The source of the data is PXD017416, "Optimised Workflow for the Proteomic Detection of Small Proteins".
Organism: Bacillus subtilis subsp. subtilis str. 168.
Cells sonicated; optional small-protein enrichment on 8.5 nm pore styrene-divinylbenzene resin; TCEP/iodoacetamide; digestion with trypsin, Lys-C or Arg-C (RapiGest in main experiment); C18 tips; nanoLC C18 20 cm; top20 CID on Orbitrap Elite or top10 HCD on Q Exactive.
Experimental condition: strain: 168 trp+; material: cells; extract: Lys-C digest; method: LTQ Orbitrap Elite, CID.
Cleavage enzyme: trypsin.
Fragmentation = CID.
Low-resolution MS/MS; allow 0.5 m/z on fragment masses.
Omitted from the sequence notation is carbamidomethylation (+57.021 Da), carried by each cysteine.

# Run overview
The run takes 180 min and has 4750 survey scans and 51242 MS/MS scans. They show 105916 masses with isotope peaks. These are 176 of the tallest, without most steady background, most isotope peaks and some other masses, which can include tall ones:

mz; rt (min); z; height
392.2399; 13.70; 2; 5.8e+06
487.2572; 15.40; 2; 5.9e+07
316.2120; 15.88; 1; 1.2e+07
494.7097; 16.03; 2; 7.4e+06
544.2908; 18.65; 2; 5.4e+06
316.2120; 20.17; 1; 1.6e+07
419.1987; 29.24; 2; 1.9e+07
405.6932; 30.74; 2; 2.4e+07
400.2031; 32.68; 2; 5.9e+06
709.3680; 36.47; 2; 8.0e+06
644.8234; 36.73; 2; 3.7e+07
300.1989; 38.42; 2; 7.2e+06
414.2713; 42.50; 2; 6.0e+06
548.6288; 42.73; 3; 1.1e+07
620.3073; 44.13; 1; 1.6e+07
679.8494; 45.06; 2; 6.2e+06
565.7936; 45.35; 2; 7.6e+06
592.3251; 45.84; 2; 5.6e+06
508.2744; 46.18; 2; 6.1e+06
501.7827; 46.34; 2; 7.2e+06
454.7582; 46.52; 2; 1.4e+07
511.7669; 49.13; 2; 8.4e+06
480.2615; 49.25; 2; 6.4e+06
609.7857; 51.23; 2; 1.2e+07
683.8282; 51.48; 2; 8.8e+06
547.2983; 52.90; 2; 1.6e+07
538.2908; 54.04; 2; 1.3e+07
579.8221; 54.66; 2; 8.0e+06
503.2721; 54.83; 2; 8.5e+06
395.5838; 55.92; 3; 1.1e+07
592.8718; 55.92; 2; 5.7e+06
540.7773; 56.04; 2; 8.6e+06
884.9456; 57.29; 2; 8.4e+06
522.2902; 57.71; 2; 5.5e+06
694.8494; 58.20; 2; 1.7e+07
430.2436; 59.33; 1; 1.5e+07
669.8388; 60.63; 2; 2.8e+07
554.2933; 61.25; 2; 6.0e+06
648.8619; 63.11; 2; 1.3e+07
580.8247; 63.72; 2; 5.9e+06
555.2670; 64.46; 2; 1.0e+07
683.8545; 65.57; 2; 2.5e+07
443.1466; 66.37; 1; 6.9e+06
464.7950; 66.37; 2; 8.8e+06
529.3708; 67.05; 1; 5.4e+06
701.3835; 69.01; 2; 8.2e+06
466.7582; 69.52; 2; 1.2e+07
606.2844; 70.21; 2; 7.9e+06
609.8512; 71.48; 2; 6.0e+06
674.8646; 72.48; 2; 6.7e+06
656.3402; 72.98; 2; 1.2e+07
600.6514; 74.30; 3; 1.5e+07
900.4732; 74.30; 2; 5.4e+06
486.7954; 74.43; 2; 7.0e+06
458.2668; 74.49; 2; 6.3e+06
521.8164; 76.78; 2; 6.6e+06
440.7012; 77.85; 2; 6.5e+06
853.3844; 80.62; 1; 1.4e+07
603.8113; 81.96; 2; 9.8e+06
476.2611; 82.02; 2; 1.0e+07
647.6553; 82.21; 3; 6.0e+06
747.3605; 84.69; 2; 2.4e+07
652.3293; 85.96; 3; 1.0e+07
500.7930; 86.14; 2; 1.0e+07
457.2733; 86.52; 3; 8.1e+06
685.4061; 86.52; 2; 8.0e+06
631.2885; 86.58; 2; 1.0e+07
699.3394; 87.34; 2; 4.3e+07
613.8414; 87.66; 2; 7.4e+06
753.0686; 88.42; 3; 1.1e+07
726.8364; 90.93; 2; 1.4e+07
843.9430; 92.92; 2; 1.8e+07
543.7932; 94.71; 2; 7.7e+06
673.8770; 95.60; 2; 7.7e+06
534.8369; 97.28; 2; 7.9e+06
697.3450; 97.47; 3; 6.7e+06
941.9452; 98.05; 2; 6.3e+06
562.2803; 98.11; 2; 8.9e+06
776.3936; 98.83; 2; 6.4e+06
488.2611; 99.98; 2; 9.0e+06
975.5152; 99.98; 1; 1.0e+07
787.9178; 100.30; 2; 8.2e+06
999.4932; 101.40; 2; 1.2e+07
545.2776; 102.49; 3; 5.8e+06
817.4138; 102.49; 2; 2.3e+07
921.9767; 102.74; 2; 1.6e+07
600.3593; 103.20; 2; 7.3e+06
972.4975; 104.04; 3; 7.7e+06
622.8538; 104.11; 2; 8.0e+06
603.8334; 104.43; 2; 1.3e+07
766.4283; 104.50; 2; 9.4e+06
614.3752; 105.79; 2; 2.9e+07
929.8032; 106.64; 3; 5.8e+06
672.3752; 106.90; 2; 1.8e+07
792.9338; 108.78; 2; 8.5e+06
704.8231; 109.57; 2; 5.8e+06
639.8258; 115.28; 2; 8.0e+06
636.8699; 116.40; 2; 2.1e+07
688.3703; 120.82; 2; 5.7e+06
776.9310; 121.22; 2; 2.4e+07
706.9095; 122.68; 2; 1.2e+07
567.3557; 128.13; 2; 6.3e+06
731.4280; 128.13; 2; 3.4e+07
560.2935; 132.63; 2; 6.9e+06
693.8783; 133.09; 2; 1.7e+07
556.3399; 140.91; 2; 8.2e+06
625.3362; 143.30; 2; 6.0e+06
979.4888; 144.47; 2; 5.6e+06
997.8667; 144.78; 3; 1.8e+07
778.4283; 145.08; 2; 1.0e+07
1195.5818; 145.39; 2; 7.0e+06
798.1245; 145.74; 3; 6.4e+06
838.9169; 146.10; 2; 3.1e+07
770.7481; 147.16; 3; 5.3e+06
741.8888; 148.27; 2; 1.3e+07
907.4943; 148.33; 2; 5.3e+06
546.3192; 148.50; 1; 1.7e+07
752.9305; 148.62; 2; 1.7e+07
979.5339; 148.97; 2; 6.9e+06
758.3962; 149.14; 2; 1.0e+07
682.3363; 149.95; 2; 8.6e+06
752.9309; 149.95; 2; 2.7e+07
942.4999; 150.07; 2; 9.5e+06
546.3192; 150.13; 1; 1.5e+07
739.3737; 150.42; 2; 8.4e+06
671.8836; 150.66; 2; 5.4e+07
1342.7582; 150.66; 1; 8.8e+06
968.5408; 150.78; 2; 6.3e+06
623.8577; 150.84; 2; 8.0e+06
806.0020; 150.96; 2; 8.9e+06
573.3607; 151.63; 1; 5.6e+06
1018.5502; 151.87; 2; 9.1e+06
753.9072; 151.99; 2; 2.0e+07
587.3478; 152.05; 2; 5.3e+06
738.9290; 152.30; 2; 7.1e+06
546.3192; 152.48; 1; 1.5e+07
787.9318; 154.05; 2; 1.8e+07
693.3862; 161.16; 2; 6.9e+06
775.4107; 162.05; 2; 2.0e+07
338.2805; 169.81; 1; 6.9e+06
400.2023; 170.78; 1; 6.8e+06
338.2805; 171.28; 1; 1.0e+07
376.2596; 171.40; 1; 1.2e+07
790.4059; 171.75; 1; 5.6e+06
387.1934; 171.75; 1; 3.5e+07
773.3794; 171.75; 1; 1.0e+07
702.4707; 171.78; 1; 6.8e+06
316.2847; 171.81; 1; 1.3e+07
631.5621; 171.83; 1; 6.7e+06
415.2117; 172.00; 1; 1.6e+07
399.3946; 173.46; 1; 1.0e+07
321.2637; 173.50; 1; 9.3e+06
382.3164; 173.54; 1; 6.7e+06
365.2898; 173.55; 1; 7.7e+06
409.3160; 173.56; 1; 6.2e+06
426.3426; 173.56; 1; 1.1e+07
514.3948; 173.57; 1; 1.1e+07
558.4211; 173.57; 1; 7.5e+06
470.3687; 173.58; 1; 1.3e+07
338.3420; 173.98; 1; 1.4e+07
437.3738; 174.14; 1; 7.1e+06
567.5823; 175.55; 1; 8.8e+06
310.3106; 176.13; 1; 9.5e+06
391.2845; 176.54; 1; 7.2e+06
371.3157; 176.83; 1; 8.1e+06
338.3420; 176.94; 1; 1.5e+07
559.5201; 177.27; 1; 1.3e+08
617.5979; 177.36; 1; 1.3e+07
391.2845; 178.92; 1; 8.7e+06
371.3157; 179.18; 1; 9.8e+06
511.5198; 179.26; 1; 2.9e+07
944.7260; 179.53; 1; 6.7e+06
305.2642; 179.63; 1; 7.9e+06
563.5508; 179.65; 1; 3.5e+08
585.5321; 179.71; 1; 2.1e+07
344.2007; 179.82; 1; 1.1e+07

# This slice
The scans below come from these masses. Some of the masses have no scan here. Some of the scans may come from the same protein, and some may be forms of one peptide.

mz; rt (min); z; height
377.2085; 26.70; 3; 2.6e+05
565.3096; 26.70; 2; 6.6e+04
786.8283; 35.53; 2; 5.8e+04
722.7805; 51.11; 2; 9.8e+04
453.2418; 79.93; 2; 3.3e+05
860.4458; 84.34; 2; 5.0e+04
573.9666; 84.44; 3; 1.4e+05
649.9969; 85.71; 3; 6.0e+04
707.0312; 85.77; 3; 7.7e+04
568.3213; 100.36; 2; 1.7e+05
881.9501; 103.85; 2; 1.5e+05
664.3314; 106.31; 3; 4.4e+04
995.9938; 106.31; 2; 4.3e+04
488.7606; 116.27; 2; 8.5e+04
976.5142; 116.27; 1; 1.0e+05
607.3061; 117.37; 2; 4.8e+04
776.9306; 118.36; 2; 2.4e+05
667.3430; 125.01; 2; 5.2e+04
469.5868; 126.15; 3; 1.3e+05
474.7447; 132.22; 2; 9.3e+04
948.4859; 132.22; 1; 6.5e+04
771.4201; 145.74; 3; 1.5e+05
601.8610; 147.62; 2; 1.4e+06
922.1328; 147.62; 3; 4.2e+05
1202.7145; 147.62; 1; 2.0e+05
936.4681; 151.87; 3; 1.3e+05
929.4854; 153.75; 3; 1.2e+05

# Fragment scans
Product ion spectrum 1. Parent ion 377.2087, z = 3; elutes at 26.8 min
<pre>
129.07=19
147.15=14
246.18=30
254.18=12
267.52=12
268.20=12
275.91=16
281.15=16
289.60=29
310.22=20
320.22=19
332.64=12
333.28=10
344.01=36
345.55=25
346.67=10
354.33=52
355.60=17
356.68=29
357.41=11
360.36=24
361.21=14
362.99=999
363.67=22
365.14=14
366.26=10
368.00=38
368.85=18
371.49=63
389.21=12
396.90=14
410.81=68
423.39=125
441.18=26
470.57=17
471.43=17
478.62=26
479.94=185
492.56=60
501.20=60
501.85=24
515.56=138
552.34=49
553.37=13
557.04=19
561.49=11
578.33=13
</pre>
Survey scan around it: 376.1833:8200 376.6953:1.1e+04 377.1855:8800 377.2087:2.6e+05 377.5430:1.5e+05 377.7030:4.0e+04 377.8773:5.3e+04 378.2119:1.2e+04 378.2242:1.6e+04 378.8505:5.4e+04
Fragment ions:
289.60	b5²⁺
310.22	y2
354.33	b6²⁺
410.81	b7²⁺
423.39	y3 or y6²⁺
441.18	b4
479.94	y7²⁺
492.56	b8²⁺
515.56	y8²⁺
552.34	y4
553.37	y4 iso1
Peptide: (+43.01)-GAIRHEIYK
Assignment confidence: 0.85
Other contenders: n/a
Protein: Uncharacterized protein YjcN (yjcN, O31636)

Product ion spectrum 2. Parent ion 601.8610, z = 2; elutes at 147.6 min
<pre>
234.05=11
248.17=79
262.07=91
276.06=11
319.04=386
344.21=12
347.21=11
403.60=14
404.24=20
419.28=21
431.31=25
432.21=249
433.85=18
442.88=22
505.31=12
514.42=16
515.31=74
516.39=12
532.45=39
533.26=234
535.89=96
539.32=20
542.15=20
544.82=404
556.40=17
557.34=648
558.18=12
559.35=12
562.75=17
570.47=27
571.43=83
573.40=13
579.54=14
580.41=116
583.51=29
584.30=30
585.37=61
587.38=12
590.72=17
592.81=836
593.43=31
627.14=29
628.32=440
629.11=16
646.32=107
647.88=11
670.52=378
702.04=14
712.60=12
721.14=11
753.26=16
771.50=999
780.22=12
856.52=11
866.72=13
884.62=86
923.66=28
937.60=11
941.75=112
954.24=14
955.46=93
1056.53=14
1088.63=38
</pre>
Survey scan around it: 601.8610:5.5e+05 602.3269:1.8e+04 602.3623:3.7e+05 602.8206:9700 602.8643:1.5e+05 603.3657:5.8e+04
Fragment ions:
248.17	y2
262.07	b2
319.04	b3
404.24	a4
432.21	b4
442.88	y8²⁺
515.31	b5-H2O
516.39	b5-H2O iso1
533.26	b5
535.89	y10-H2O²⁺
539.32	y5-H2O
544.82	y10²⁺
557.34	y5
558.18	y5 iso1
592.81	precursor-H2O²⁺
628.32	b6-H2O
646.32	b6
670.52	y6
771.50	y7
884.62	y8
923.66	y9-H2O
941.75	y9
955.46	b9
1088.63	y10
Peptide: (+43.01)-AFGLTIPLVTK
Assignment confidence: 0.90
Other contenders: n/a
Protein: Tyrosine--tRNA ligase 1 (tyrS1, P22326)

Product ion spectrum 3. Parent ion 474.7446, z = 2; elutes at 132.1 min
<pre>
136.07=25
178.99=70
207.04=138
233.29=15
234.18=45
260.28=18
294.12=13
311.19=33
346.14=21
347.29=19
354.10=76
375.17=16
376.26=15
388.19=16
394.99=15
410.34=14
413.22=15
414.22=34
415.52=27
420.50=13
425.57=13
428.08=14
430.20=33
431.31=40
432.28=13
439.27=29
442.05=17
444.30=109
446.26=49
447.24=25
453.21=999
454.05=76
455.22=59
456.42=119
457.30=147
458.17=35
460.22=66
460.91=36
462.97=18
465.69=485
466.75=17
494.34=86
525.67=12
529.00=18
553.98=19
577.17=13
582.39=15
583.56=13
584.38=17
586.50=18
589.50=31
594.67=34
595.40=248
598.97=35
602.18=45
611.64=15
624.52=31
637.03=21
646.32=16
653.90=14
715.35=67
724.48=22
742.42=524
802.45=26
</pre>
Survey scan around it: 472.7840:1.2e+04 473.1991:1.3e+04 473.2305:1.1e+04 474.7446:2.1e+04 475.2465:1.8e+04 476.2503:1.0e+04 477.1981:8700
Fragment ions:
136.07	Y immonium
178.99	a1
207.04	b1
234.18	y2
354.10	b2
455.22	b3
465.69	precursor-H2O²⁺
494.34	y4
595.40	y5
602.18	b4
715.35	b5
724.48	y6-H2O
742.42	y6
802.45	b6
Peptide: (+43.01)-YFTFLSK
Assignment confidence: 0.90
Other contenders: n/a
Protein: Tyrosine--tRNA ligase 1 (tyrS1, P22326)

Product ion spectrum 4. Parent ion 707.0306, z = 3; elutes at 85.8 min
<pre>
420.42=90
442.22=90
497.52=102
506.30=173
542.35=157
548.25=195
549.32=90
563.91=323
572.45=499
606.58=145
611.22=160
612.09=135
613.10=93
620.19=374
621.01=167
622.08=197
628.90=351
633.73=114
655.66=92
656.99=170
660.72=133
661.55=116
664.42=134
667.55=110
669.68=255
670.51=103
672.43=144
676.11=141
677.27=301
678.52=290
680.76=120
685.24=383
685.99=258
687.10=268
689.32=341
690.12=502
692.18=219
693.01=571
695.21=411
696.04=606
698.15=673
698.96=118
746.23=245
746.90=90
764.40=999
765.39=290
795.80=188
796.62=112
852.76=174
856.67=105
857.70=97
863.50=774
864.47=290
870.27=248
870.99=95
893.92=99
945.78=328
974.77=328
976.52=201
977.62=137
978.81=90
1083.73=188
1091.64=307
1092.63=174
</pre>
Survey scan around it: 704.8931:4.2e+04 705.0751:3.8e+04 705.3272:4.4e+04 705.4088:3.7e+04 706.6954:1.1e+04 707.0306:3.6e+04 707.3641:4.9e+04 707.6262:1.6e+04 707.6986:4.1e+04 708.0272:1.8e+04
Fragment ions:
548.25	y4
549.32	y4 iso1
572.45	b10²⁺
628.90	b11²⁺
677.27	y5
678.52	b12²⁺
689.32	y12²⁺
764.40	y6
765.39	y6 iso1
856.67	b7
863.50	y7
864.47	y7 iso1
974.77	y17²⁺
976.52	y8
977.62	y8 iso1
1091.64	y9
1092.63	y9 iso1
Peptide: K(+43.01)AERTLNTADIVSEWSQK
Assignment confidence: 0.50
Other contenders: (+43.01)-KAERTLNTADIVSEWSQK - 0.15
The site of the modification is ambiguous.
Protein: Tyrosine--tRNA ligase 1 (tyrS1, P22326), if the peptide is right

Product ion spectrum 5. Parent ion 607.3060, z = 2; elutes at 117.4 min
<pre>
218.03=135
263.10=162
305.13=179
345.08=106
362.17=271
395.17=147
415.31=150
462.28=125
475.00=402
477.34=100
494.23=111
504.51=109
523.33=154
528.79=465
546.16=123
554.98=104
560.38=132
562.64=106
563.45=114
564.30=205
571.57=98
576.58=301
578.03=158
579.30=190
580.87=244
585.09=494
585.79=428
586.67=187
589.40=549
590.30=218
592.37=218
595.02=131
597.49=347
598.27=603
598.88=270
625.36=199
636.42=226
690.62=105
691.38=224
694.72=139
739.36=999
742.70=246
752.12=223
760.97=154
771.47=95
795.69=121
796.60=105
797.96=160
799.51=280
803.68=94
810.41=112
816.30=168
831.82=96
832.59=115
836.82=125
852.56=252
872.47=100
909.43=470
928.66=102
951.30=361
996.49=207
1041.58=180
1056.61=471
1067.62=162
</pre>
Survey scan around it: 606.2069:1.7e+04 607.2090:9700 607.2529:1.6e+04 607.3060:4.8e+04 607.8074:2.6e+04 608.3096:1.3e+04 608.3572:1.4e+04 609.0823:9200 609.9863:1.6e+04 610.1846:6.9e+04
Fragment ions:
218.03	y2
305.13	b2
345.08	b3-NH3
362.17	b3
462.28	y4
475.00	b4
528.79	y9²⁺
589.40	b5
590.30	b5 iso1
598.27	precursor-H2O²⁺
625.36	y5
739.36	y6
852.56	y7
909.43	y8
996.49	b8
1056.61	y9
1067.62	b9
Peptide: (+43.01)-NFGINYMLAK
Assignment confidence: 0.90
Other contenders: n/a
Protein: Tyrosine--tRNA ligase 1 (tyrS1, P22326)

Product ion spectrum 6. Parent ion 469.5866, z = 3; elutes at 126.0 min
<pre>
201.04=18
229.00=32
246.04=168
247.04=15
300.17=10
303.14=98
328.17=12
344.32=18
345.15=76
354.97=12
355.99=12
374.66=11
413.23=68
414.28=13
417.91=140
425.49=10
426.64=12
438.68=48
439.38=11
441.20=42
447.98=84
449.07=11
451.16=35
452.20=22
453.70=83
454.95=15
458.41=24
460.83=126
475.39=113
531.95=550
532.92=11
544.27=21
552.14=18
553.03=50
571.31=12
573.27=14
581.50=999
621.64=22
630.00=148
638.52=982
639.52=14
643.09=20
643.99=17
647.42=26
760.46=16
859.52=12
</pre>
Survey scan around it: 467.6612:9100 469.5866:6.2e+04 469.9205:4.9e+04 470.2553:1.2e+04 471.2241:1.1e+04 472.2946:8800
Fragment ions:
229.00	b2-NH3
246.04	b2
303.14	y3
345.15	b3
417.91	y7²⁺
441.20	b4-NH3
475.39	y8²⁺
531.95	y9²⁺
553.03	b9²⁺
581.50	y10²⁺
638.52	y11²⁺
Peptide: MNVIDFLRDVGK
Assignment confidence: 0.99
Other contenders: n/a
Protein: Tyrosine--tRNA ligase 1 (tyrS1, P22326)

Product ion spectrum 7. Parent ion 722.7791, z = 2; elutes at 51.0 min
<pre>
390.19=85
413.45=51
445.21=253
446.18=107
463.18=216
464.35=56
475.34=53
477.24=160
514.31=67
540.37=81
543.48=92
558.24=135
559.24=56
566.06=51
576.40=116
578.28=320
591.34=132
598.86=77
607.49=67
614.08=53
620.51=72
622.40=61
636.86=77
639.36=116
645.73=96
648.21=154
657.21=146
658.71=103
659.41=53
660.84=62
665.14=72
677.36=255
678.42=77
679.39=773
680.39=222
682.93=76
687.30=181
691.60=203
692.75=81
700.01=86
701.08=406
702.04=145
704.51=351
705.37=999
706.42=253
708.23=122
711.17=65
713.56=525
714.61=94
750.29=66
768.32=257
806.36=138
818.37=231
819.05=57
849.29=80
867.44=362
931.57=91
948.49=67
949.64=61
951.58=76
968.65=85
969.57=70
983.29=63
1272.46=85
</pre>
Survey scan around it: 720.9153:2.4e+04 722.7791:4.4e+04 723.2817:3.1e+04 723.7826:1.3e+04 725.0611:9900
Fragment ions:
578.28	y6
639.36	b6
659.41	y7-H2O
677.36	y7
678.42	y7 iso1
713.56	precursor-H2O²⁺
750.29	b7-H2O
768.32	b7
806.36	y8
849.29	b8-H2O
867.44	b8
951.58	y9-H2O
1272.46	b12
Peptide: SSDGEYEVSCGTGP
Assignment confidence: 0.90
Other contenders: n/a
Protein: Uncharacterized protein YjcN (yjcN, O31636)

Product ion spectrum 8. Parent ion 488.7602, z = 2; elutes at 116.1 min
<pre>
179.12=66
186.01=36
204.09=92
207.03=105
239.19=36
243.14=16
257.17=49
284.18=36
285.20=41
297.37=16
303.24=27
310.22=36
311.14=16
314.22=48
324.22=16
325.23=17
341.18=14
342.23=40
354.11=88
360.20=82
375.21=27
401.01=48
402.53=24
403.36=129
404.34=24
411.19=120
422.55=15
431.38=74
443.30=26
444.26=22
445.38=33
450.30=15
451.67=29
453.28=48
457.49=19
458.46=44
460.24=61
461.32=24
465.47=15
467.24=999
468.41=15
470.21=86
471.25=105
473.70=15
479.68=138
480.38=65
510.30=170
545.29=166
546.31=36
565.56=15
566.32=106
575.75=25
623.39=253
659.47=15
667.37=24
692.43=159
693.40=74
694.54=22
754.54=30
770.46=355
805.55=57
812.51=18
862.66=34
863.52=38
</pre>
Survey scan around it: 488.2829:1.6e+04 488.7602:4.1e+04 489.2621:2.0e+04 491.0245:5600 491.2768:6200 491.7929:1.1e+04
Fragment ions:
179.12	a1
207.03	b1
310.22	y2
354.11	b2
411.19	y3
467.24	b3
468.41	b3 iso1
479.68	precursor-H2O²⁺
510.30	y4
566.32	b4
623.39	y5
667.37	b5
770.46	y6
Peptide: (+43.01)-YFLVTYK
Assignment confidence: 0.90
Other contenders: n/a
Protein: Tyrosine--tRNA ligase 1 (tyrS1, P22326)

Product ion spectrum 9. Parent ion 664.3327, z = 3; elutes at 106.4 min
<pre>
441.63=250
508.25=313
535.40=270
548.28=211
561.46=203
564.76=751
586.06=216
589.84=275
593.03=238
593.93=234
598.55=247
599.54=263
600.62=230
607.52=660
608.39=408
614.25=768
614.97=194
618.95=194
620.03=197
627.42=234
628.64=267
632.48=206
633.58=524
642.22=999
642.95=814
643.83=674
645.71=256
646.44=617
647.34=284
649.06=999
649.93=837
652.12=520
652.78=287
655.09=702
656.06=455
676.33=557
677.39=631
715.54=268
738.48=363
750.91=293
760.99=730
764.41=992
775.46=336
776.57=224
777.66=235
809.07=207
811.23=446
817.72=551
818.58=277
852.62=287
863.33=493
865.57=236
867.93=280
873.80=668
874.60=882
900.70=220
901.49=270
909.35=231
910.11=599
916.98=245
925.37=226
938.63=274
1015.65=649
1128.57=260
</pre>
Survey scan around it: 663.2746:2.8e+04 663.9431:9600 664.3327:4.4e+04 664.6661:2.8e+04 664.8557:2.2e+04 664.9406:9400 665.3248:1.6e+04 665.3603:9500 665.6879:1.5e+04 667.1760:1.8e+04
Fragment ions:
508.25	b9²⁺
548.28	y4
564.76	b10²⁺
614.25	b5 or b11²⁺
632.48	y11²⁺
677.39	y5
764.41	y6
863.33	y7
874.60	y15²⁺
1015.65	b9
1128.57	b10
Peptide: (+43.01)-AERTLNTADIVSEWSQK
Assignment confidence: 0.80
Other contenders: n/a
Protein: Tyrosine--tRNA ligase 1 (tyrS1, P22326), if the peptide is right

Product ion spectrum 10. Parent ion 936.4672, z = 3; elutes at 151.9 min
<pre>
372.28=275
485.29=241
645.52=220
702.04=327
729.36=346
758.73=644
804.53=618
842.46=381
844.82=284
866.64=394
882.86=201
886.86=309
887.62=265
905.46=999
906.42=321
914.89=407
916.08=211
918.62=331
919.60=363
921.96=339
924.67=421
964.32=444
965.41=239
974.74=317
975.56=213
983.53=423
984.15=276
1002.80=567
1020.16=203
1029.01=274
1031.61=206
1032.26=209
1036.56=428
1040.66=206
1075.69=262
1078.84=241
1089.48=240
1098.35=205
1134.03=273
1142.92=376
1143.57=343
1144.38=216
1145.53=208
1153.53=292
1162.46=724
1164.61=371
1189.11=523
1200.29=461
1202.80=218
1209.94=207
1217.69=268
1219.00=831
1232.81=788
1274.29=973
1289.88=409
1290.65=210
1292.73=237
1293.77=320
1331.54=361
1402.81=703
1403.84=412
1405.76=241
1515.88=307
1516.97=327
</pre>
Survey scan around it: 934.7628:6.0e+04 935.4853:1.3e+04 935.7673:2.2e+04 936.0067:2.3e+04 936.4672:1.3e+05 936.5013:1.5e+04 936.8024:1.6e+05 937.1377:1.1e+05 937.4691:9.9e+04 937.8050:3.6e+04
Fragment ions:
372.28	b3
485.29	b4
645.52	b11²⁺
702.04	b12²⁺
729.36	b6
758.73	b13²⁺
804.53	y7
842.46	b7
866.64	y15²⁺
886.86	b15²⁺
905.46	y8
906.42	y8 iso1
983.53	y17²⁺
1002.80	b17²⁺
1036.56	y9
1162.46	y20²⁺
1164.61	y10
1189.11	b20²⁺
1217.69	b21²⁺
1219.00	y21²⁺
1232.81	b10
1274.29	b22²⁺
1292.73	y11
1331.54	b23²⁺
1402.81	b12
1403.84	b12 iso1
1405.76	y12
1515.88	b13
1516.97	b13 iso1
Peptide: (+43.01)-TNLLEDLSFRGLIQQMTDEEGLNK
Assignment confidence: 0.80
Other contenders: n/a
Protein: Tyrosine--tRNA ligase 1 (tyrS1, P22326), if the peptide is right

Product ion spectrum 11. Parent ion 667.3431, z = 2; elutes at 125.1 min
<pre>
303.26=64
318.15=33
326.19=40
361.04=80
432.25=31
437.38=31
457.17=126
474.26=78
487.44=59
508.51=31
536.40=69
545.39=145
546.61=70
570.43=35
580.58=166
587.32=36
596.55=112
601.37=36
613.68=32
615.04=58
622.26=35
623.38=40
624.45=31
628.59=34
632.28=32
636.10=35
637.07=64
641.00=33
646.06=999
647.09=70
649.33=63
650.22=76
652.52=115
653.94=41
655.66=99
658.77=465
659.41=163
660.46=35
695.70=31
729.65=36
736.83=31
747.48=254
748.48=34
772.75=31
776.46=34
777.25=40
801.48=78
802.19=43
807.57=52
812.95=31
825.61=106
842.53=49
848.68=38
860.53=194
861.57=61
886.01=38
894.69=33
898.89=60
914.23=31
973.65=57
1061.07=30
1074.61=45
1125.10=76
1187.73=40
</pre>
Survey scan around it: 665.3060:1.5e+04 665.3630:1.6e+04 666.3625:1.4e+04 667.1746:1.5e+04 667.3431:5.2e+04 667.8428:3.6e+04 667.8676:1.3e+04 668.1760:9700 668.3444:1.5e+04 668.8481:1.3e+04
Fragment ions:
303.26	y2
361.04	b3
432.25	y3
457.17	b4-NH3
474.26	b4
545.39	y4
580.58	y10²⁺
587.32	b5
658.77	precursor-H2O²⁺
747.48	y6
748.48	y6 iso1
842.53	y7-H2O
860.53	y7
861.57	y7 iso1
973.65	y8
1187.73	b10
Peptide: (+43.01)-MGELLSDLERK
Assignment confidence: 0.85
Other contenders: n/a
Protein: RNA polymerase sigma-H factor (sigH, P17869)

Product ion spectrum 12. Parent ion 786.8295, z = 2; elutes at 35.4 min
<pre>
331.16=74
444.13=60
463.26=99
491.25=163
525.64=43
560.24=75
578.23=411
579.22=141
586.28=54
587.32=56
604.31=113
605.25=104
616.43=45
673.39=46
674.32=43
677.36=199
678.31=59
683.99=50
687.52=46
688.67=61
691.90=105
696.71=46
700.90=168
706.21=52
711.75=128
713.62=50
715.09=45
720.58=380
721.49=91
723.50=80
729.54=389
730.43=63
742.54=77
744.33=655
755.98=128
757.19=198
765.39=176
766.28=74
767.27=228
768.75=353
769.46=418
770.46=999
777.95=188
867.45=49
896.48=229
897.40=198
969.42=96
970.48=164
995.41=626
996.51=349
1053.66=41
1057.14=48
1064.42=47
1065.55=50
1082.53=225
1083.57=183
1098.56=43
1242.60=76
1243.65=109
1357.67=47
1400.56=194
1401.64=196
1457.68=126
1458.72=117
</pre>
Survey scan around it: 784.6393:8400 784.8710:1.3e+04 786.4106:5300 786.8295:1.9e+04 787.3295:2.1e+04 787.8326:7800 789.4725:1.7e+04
Compared with scan 7, the neutral mass is about 128.10 Da heavier. The peaks in common include scan 7's y6 and y7. Shifted by that mass: that scan's b6 to 767.27 (b7 here), b7 to 896.48 (b8 here), b8 to 995.41 (b9 here), b12 to 1400.56 (b13 here).
Fragment ions:
331.16	y4
491.25	y5
560.24	y6-H2O
578.23	y6
579.22	y6 iso1
586.28	b6-H2O
587.32	b6-NH3
604.31	b6
677.36	y7
678.31	y7 iso1
700.90	b13²⁺
729.54	b14²⁺
767.27	b7
777.95	precursor-H2O²⁺
896.48	b8
969.42	y9
995.41	b9
996.51	b9 iso1
1064.42	b10-H2O
1065.55	b10-NH3
1082.53	b10
1083.57	b10 iso1
1098.56	y10
1242.60	b11
1357.67	y13
1400.56	b13
1401.64	b13 iso1
1457.68	b14
1458.72	b14 iso1
Peptide: KSSDGEYEVSCGTGP
Assignment confidence: 0.99
Other contenders: n/a
Protein: Uncharacterized protein YjcN (yjcN, O31636)

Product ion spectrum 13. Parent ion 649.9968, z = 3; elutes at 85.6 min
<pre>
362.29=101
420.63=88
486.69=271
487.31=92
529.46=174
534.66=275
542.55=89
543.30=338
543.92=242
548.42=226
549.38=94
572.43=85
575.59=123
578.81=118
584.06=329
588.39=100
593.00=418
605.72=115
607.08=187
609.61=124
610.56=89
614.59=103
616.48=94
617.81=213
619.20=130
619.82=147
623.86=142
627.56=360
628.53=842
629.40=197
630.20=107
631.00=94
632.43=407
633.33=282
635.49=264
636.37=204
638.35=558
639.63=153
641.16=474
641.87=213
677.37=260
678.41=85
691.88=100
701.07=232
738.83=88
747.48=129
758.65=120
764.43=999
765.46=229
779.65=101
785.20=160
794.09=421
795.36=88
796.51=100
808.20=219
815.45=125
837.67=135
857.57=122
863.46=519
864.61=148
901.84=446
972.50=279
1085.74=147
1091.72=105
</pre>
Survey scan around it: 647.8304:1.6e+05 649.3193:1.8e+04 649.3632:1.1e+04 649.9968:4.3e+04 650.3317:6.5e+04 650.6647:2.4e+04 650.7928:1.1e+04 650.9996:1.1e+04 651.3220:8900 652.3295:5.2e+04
Fragment ions:
362.29	y3
486.69	b9²⁺
543.30	b10²⁺
548.42	y4
549.38	y4 iso1
593.00	b11²⁺
627.56	b12-H2O²⁺
632.43	y11²⁺
677.37	y5
678.41	y5 iso1
701.07	b13²⁺
764.43	y6
765.46	y6 iso1
794.09	b14²⁺
796.51	y14²⁺
837.67	b15²⁺
857.57	b8
863.46	y7
864.61	y7 iso1
901.84	b16²⁺
972.50	b9
Peptide: AERTLNTADIVSEWSQK
Assignment confidence: 0.99
Other contenders: n/a
Protein: Tyrosine--tRNA ligase 1 (tyrS1, P22326)

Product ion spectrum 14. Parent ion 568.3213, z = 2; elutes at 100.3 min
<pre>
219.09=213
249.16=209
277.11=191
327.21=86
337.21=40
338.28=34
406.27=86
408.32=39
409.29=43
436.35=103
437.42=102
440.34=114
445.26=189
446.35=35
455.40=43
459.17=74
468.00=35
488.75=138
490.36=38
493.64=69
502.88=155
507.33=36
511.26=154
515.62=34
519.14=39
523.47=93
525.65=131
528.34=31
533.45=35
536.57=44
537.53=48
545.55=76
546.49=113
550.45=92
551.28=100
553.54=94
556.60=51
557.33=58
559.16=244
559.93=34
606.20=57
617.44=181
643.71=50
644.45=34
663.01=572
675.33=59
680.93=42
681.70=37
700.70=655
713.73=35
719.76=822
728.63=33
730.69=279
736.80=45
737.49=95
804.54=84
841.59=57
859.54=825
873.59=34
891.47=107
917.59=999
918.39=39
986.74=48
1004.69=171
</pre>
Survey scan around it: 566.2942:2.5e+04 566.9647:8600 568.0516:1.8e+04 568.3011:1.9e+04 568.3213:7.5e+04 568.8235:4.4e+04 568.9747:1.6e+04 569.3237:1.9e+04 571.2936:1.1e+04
Fragment ions:
219.09	y2
249.16	a2
277.11	b2
406.27	b3
502.88	b8²⁺
617.44	y5
675.33	b5
730.69	y6
804.54	b6
841.59	y7-H2O
859.54	y7
917.59	b7
918.39	b7 iso1
986.74	b8-H2O
1004.69	b8
Peptide: YLEIREISL
Assignment confidence: 0.99
Other contenders: n/a
Protein: RNA polymerase sigma-H factor (sigH, P17869)

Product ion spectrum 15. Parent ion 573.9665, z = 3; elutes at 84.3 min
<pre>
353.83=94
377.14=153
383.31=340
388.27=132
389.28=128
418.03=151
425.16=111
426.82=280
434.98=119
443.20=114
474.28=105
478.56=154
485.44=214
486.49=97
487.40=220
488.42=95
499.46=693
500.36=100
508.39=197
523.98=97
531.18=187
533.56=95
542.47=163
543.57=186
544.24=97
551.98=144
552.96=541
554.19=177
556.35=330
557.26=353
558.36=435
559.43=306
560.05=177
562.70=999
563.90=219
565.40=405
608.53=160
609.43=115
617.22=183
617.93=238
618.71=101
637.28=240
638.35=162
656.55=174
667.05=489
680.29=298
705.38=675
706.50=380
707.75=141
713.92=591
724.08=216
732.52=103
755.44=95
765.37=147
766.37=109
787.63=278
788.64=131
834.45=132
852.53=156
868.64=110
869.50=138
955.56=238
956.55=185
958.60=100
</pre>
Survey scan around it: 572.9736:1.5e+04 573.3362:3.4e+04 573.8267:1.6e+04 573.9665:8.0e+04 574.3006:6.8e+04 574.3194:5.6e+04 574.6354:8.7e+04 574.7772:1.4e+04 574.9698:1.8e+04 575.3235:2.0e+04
Fragment ions:
377.14	b3
383.31	b6²⁺
388.27	y3
426.82	b7²⁺
434.98	y7²⁺
474.28	b4
478.56	y8²⁺
487.40	y4
488.42	y4 iso1
499.46	b8-H2O²⁺
508.39	b8²⁺
542.47	y9²⁺
558.36	y5
617.22	b10²⁺
637.28	b5
667.05	b11²⁺
705.38	y6
706.50	y6 iso1
765.37	b6
787.63	b13²⁺
955.56	y8
956.55	y8 iso1
Peptide: RGYPYQSYFAVLQK
Assignment confidence: 0.99
Other contenders: n/a
Protein: Uncharacterized protein YjcN (yjcN, O31636)

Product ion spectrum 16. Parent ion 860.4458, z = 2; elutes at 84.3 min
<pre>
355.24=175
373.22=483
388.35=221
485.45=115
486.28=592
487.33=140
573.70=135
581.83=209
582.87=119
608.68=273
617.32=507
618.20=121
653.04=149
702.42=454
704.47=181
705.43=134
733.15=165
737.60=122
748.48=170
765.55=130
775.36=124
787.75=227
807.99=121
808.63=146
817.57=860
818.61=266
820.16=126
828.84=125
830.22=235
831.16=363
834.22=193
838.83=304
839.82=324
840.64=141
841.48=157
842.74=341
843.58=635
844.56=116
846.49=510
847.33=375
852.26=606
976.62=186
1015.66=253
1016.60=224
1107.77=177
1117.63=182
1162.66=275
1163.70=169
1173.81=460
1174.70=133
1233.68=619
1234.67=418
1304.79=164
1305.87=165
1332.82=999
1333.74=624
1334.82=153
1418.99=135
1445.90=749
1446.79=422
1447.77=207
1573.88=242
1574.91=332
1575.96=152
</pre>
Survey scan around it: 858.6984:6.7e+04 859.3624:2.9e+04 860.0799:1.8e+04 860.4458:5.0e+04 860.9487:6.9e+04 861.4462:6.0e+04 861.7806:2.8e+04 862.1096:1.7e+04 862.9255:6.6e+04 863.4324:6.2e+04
The same neutral mass as scan 15, at another charge and at about the same time. The peaks in common include that scan's b6, b13²⁺ and y3.
Fragment ions:
388.35	y3
737.60	a6
748.48	b6-NH3
765.55	b6
787.75	b13²⁺
1015.66	b8
1162.66	b9
1163.70	b9 iso1
1233.68	b10
1234.67	b10 iso1
1304.79	a11
1332.82	b11
1333.74	b11 iso1
1445.90	b12
1446.79	b12 iso1
1573.88	b13
Peptide: RGYPYQSYFAVLQK
Assignment confidence: 0.99
Other contenders: n/a
Protein: Uncharacterized protein YjcN (yjcN, O31636)

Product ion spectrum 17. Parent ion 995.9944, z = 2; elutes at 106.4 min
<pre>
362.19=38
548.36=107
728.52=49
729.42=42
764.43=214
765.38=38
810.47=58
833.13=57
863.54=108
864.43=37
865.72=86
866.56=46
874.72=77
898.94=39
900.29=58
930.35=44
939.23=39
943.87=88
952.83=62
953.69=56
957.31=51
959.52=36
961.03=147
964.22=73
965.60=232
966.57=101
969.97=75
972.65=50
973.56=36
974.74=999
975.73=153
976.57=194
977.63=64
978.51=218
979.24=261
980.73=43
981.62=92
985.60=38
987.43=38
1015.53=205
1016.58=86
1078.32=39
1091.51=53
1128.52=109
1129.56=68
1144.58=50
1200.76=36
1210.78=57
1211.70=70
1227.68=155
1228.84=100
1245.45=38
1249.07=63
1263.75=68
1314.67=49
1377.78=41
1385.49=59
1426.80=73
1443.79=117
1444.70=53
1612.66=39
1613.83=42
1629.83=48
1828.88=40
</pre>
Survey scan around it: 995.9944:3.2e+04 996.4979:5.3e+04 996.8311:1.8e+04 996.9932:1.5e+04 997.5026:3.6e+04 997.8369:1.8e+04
Against scan 13, this peptide measures about 43.01 Da heavier. Recurring here: scan 13's y3, y4, y6 and y7. Moved by the same mass: that scan's b9 to 1015.53.
Fragment ions:
362.19	y3
548.36	y4
728.52	b6
764.43	y6
765.38	y6 iso1
863.54	y7
864.43	y7 iso1
865.72	y15-H2O²⁺
874.72	y15²⁺
939.23	y16²⁺
959.52	y8-NH3
976.57	y8
977.63	y8 iso1
1015.53	b9
1016.58	b9 iso1
1091.51	y9
1128.52	b10
1129.56	b10 iso1
1144.58	y10-H2O
1210.78	b11-NH3
1227.68	b11
1228.84	b11 iso1
1263.75	y11
1314.67	b12
1377.78	y12
1426.80	b13-NH3
1443.79	b13
1444.70	b13 iso1
1629.83	b14
Peptide: (+43.01)-AERTLNTADIVSEWSQK
Assignment confidence: 0.85
Other contenders: n/a
Protein: Tyrosine--tRNA ligase 1 (tyrS1, P22326)

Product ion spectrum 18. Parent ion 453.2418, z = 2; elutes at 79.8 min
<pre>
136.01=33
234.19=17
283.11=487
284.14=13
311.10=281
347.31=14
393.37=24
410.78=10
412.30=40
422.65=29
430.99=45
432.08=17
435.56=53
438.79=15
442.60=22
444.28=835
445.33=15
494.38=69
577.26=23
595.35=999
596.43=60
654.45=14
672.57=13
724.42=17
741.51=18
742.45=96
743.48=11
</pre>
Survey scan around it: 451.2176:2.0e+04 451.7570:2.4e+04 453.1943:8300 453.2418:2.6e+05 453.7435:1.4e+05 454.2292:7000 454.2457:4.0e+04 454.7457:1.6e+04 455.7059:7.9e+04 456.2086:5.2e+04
Against scan 3, this peptide measures about 43.01 Da lighter. Shared peaks include scan 3's y2, y4, y5 and y6. Moved by the same mass: that scan's b2 to 311.10, b3 to 412.30.
Fragment ions:
234.19	y2
283.11	a2
311.10	b2
347.31	y3
412.30	b3
444.28	precursor-H2O²⁺
494.38	y4
577.26	y5-H2O
595.35	y5
596.43	y5 iso1
742.45	y6
743.48	y6 iso1
Peptide: YFTFLSK
Assignment confidence: 0.99
Other contenders: n/a
Protein: Tyrosine--tRNA ligase 1 (tyrS1, P22326)

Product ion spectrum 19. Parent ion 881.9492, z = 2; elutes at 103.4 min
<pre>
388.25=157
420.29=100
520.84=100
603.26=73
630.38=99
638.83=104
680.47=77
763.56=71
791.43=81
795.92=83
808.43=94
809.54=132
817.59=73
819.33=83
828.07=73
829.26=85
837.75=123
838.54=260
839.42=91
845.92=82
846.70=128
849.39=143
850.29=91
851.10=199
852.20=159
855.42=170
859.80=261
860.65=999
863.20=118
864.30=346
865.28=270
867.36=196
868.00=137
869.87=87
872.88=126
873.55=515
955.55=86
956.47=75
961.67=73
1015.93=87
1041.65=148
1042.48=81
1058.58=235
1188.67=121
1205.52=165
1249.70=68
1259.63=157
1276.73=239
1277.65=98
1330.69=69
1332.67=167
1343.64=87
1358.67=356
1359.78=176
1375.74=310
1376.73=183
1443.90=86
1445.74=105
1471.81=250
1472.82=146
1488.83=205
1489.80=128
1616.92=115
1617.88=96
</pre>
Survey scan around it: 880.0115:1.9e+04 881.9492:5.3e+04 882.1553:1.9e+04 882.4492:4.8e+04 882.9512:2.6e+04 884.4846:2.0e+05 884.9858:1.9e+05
Against scan 15, this peptide measures about 43.01 Da heavier. Recurring here: that scan's y3 and y8. Shifted by that mass: scan 15's b3 to 420.29, b5 to 680.47, b6 to 808.43.
Fragment ions:
388.25	y3
420.29	b3
603.26	b9²⁺
680.47	b5
791.43	b6-NH3
808.43	b6
872.88	precursor-H2O²⁺
955.55	y8
1041.65	b8-NH3
1042.48	b8-NH3 iso1
1058.58	b8
1188.67	b9-NH3
1205.52	b9
1259.63	b10-NH3
1276.73	b10
1277.65	b10 iso1
1343.64	y11
1358.67	b11-NH3
1359.78	b11-NH3 iso1
1375.74	b11
1376.73	b11 iso1
1471.81	b12-NH3
1472.82	b12-NH3 iso1
1488.83	b12
1489.80	b12 iso1
1616.92	b13
1617.88	b13 iso1
Peptide: (+43.01)-RGYPYQSYFAVLQK
Assignment confidence: 0.75
Other contenders: n/a
Protein: Uncharacterized protein YjcN (yjcN, O31636), if the peptide is right

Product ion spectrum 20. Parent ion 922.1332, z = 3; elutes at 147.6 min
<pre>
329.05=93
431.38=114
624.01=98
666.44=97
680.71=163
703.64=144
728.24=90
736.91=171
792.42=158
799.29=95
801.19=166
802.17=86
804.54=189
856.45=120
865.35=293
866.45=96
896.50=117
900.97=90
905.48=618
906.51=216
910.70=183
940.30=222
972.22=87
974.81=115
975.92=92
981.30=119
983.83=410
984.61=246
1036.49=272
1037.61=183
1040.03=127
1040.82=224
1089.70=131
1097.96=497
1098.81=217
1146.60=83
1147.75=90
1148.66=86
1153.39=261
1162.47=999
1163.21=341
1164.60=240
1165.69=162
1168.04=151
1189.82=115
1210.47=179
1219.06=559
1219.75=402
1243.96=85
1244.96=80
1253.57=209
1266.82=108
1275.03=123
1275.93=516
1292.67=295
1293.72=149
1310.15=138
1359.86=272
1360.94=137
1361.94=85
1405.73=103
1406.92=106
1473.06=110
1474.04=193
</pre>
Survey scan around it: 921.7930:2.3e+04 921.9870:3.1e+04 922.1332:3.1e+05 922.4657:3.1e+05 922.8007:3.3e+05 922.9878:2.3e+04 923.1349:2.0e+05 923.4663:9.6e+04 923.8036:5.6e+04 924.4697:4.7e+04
Fragment ions:
431.38	y4
624.01	b11²⁺
680.71	b12²⁺
703.64	y12²⁺
736.91	b13²⁺
801.19	b14²⁺
804.54	y7
865.35	b15²⁺
905.48	y8
906.51	y8 iso1
940.30	y16²⁺
972.22	b17-H2O²⁺
981.30	b17²⁺
983.83	y17²⁺
1036.49	y9
1037.61	y9 iso1
1040.03	y18²⁺
1097.96	y19²⁺
1146.60	y10-H2O
1162.47	y20²⁺
1164.60	y10
1165.69	y10 iso1
1189.82	b10
1219.06	y21²⁺
1292.67	y11
1293.72	y11 iso1
1359.86	b12
1360.94	b12 iso1
1405.73	y12
1406.92	y12 iso1
Peptide: TNLLEDLSFRGLIQQMTDEEGLNK
Assignment confidence: 0.99
Other contenders: n/a
Protein: Tyrosine--tRNA ligase 1 (tyrS1, P22326)

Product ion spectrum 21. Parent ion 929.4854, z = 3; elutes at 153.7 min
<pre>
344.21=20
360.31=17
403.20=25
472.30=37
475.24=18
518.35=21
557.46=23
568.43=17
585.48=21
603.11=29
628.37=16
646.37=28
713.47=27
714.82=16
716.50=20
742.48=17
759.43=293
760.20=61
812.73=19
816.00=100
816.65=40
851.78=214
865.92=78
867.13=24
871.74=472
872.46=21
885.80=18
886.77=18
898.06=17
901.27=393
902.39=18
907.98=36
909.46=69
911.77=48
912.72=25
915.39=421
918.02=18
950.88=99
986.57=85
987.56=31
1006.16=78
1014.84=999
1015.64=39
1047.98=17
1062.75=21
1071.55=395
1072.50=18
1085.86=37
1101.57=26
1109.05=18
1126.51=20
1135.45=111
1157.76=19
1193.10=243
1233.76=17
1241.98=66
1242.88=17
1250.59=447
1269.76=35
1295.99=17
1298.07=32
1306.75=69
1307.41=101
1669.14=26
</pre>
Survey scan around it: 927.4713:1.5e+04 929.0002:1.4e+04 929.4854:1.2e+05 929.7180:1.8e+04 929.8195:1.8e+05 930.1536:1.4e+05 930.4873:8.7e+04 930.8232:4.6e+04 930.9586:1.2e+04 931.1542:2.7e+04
Fragment ions:
518.35	b4
646.37	b5
759.43	b6
816.00	b14²⁺
871.74	b24³⁺
872.46	y8
901.27	b16²⁺
950.88	y18²⁺
1014.84	y19²⁺
1071.55	y20²⁺
1135.45	y21²⁺
1250.59	b23²⁺
1306.75	b24²⁺
Peptide: DKNCKLQIGGSDQWGNITAGLELIR
Assignment confidence: 0.90
Other contenders: n/a
Protein: Tyrosine--tRNA ligase 1 (tyrS1, P22326)

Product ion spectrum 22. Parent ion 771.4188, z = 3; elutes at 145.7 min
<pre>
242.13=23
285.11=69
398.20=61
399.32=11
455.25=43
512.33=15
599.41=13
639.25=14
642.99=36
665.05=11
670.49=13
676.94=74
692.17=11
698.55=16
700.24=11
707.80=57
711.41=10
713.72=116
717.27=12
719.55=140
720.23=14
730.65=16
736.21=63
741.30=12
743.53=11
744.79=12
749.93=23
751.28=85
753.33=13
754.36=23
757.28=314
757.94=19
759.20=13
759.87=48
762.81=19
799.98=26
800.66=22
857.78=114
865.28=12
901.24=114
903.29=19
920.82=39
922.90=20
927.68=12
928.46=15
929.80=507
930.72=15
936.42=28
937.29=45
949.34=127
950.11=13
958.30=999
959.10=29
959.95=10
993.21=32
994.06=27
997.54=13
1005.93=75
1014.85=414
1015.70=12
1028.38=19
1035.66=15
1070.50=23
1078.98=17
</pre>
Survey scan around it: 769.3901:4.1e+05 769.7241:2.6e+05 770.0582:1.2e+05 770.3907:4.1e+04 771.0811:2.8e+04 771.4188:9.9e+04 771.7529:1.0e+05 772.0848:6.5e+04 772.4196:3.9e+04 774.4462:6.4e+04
Fragment ions:
285.11	b2
398.20	b3
399.32	b3 iso1
455.25	b4
642.99	y12²⁺
676.94	y19³⁺
713.72	y20-H2O³⁺ or y20-NH3³⁺
719.55	y20³⁺
736.21	y13²⁺
754.36	y6-NH3
799.98	y14²⁺
857.78	y15²⁺
901.24	y16²⁺
929.80	y17²⁺
949.34	b18²⁺ or y18-H2O²⁺
958.30	y18²⁺
1014.85	y19²⁺
Peptide: (+43.01)-LQIGGSDQWGNITAGLELIRK
Assignment confidence: 0.40
Other contenders: n/a
Protein: Tyrosine--tRNA ligase 1 (tyrS1, P22326), if the peptide is right

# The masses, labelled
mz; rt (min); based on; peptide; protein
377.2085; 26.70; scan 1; (+43.01)-GAIRHEIYK; yjcN
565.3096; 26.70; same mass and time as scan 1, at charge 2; (+43.01)-GAIRHEIYK; yjcN
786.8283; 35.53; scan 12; KSSDGEYEVSCGTGP; yjcN
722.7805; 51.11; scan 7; SSDGEYEVSCGTGP; yjcN
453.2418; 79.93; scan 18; YFTFLSK; tyrS1
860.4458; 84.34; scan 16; RGYPYQSYFAVLQK; yjcN
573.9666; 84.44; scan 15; RGYPYQSYFAVLQK; yjcN
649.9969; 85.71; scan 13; AERTLNTADIVSEWSQK; tyrS1
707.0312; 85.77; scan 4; K(+43.01)AERTLNTADIVSEWSQK (only a guess); tyrS1, if the peptide is right
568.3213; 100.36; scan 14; YLEIREISL; sigH
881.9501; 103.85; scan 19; (+43.01)-RGYPYQSYFAVLQK (uncertain); yjcN, if the peptide is right
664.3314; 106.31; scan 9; (+43.01)-AERTLNTADIVSEWSQK (uncertain); tyrS1, if the peptide is right
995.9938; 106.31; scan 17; (+43.01)-AERTLNTADIVSEWSQK; tyrS1
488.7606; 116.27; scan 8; (+43.01)-YFLVTYK; tyrS1
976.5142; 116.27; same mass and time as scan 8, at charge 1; (+43.01)-YFLVTYK; tyrS1
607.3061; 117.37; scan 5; (+43.01)-NFGINYMLAK; tyrS1
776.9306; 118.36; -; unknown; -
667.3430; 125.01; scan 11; (+43.01)-MGELLSDLERK; sigH
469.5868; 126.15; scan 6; MNVIDFLRDVGK; tyrS1
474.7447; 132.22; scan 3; (+43.01)-YFTFLSK; tyrS1
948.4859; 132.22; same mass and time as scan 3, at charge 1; (+43.01)-YFTFLSK; tyrS1
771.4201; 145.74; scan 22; (+43.01)-LQIGGSDQWGNITAGLELIRK (only a guess); tyrS1, if the peptide is right
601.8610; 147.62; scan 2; (+43.01)-AFGLTIPLVTK; tyrS1
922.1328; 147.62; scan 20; TNLLEDLSFRGLIQQMTDEEGLNK; tyrS1
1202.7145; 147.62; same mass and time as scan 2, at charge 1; (+43.01)-AFGLTIPLVTK; tyrS1
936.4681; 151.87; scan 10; (+43.01)-TNLLEDLSFRGLIQQMTDEEGLNK (uncertain); tyrS1, if the peptide is right
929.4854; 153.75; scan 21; DKNCKLQIGGSDQWGNITAGLELIR; tyrS1

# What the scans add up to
- Scans 1, 7, 12, 15 and 16: 4 peptides of Uncharacterized protein YjcN (yjcN, O31636). These scans cover residues 37-59 and 92-106 of its 106 residues. Scan 19 may belong here too.
- Scans 2, 3, 5, 6, 8, 13, 17, 18, 20 and 21: 8 peptides of Tyrosine--tRNA ligase 1 (tyrS1, P22326). These scans cover residues 2-25, 85-101, 131-152, 184-208, 217-227, 271-277 and 416-422 of its 422 residues. Scans 4, 9, 10 and 22 may belong here too.
- Scans 11 and 14: 2 peptides of RNA polymerase sigma-H factor (sigH, P17869). These scans cover residues 161-171 and 210-218 of its 218 residues.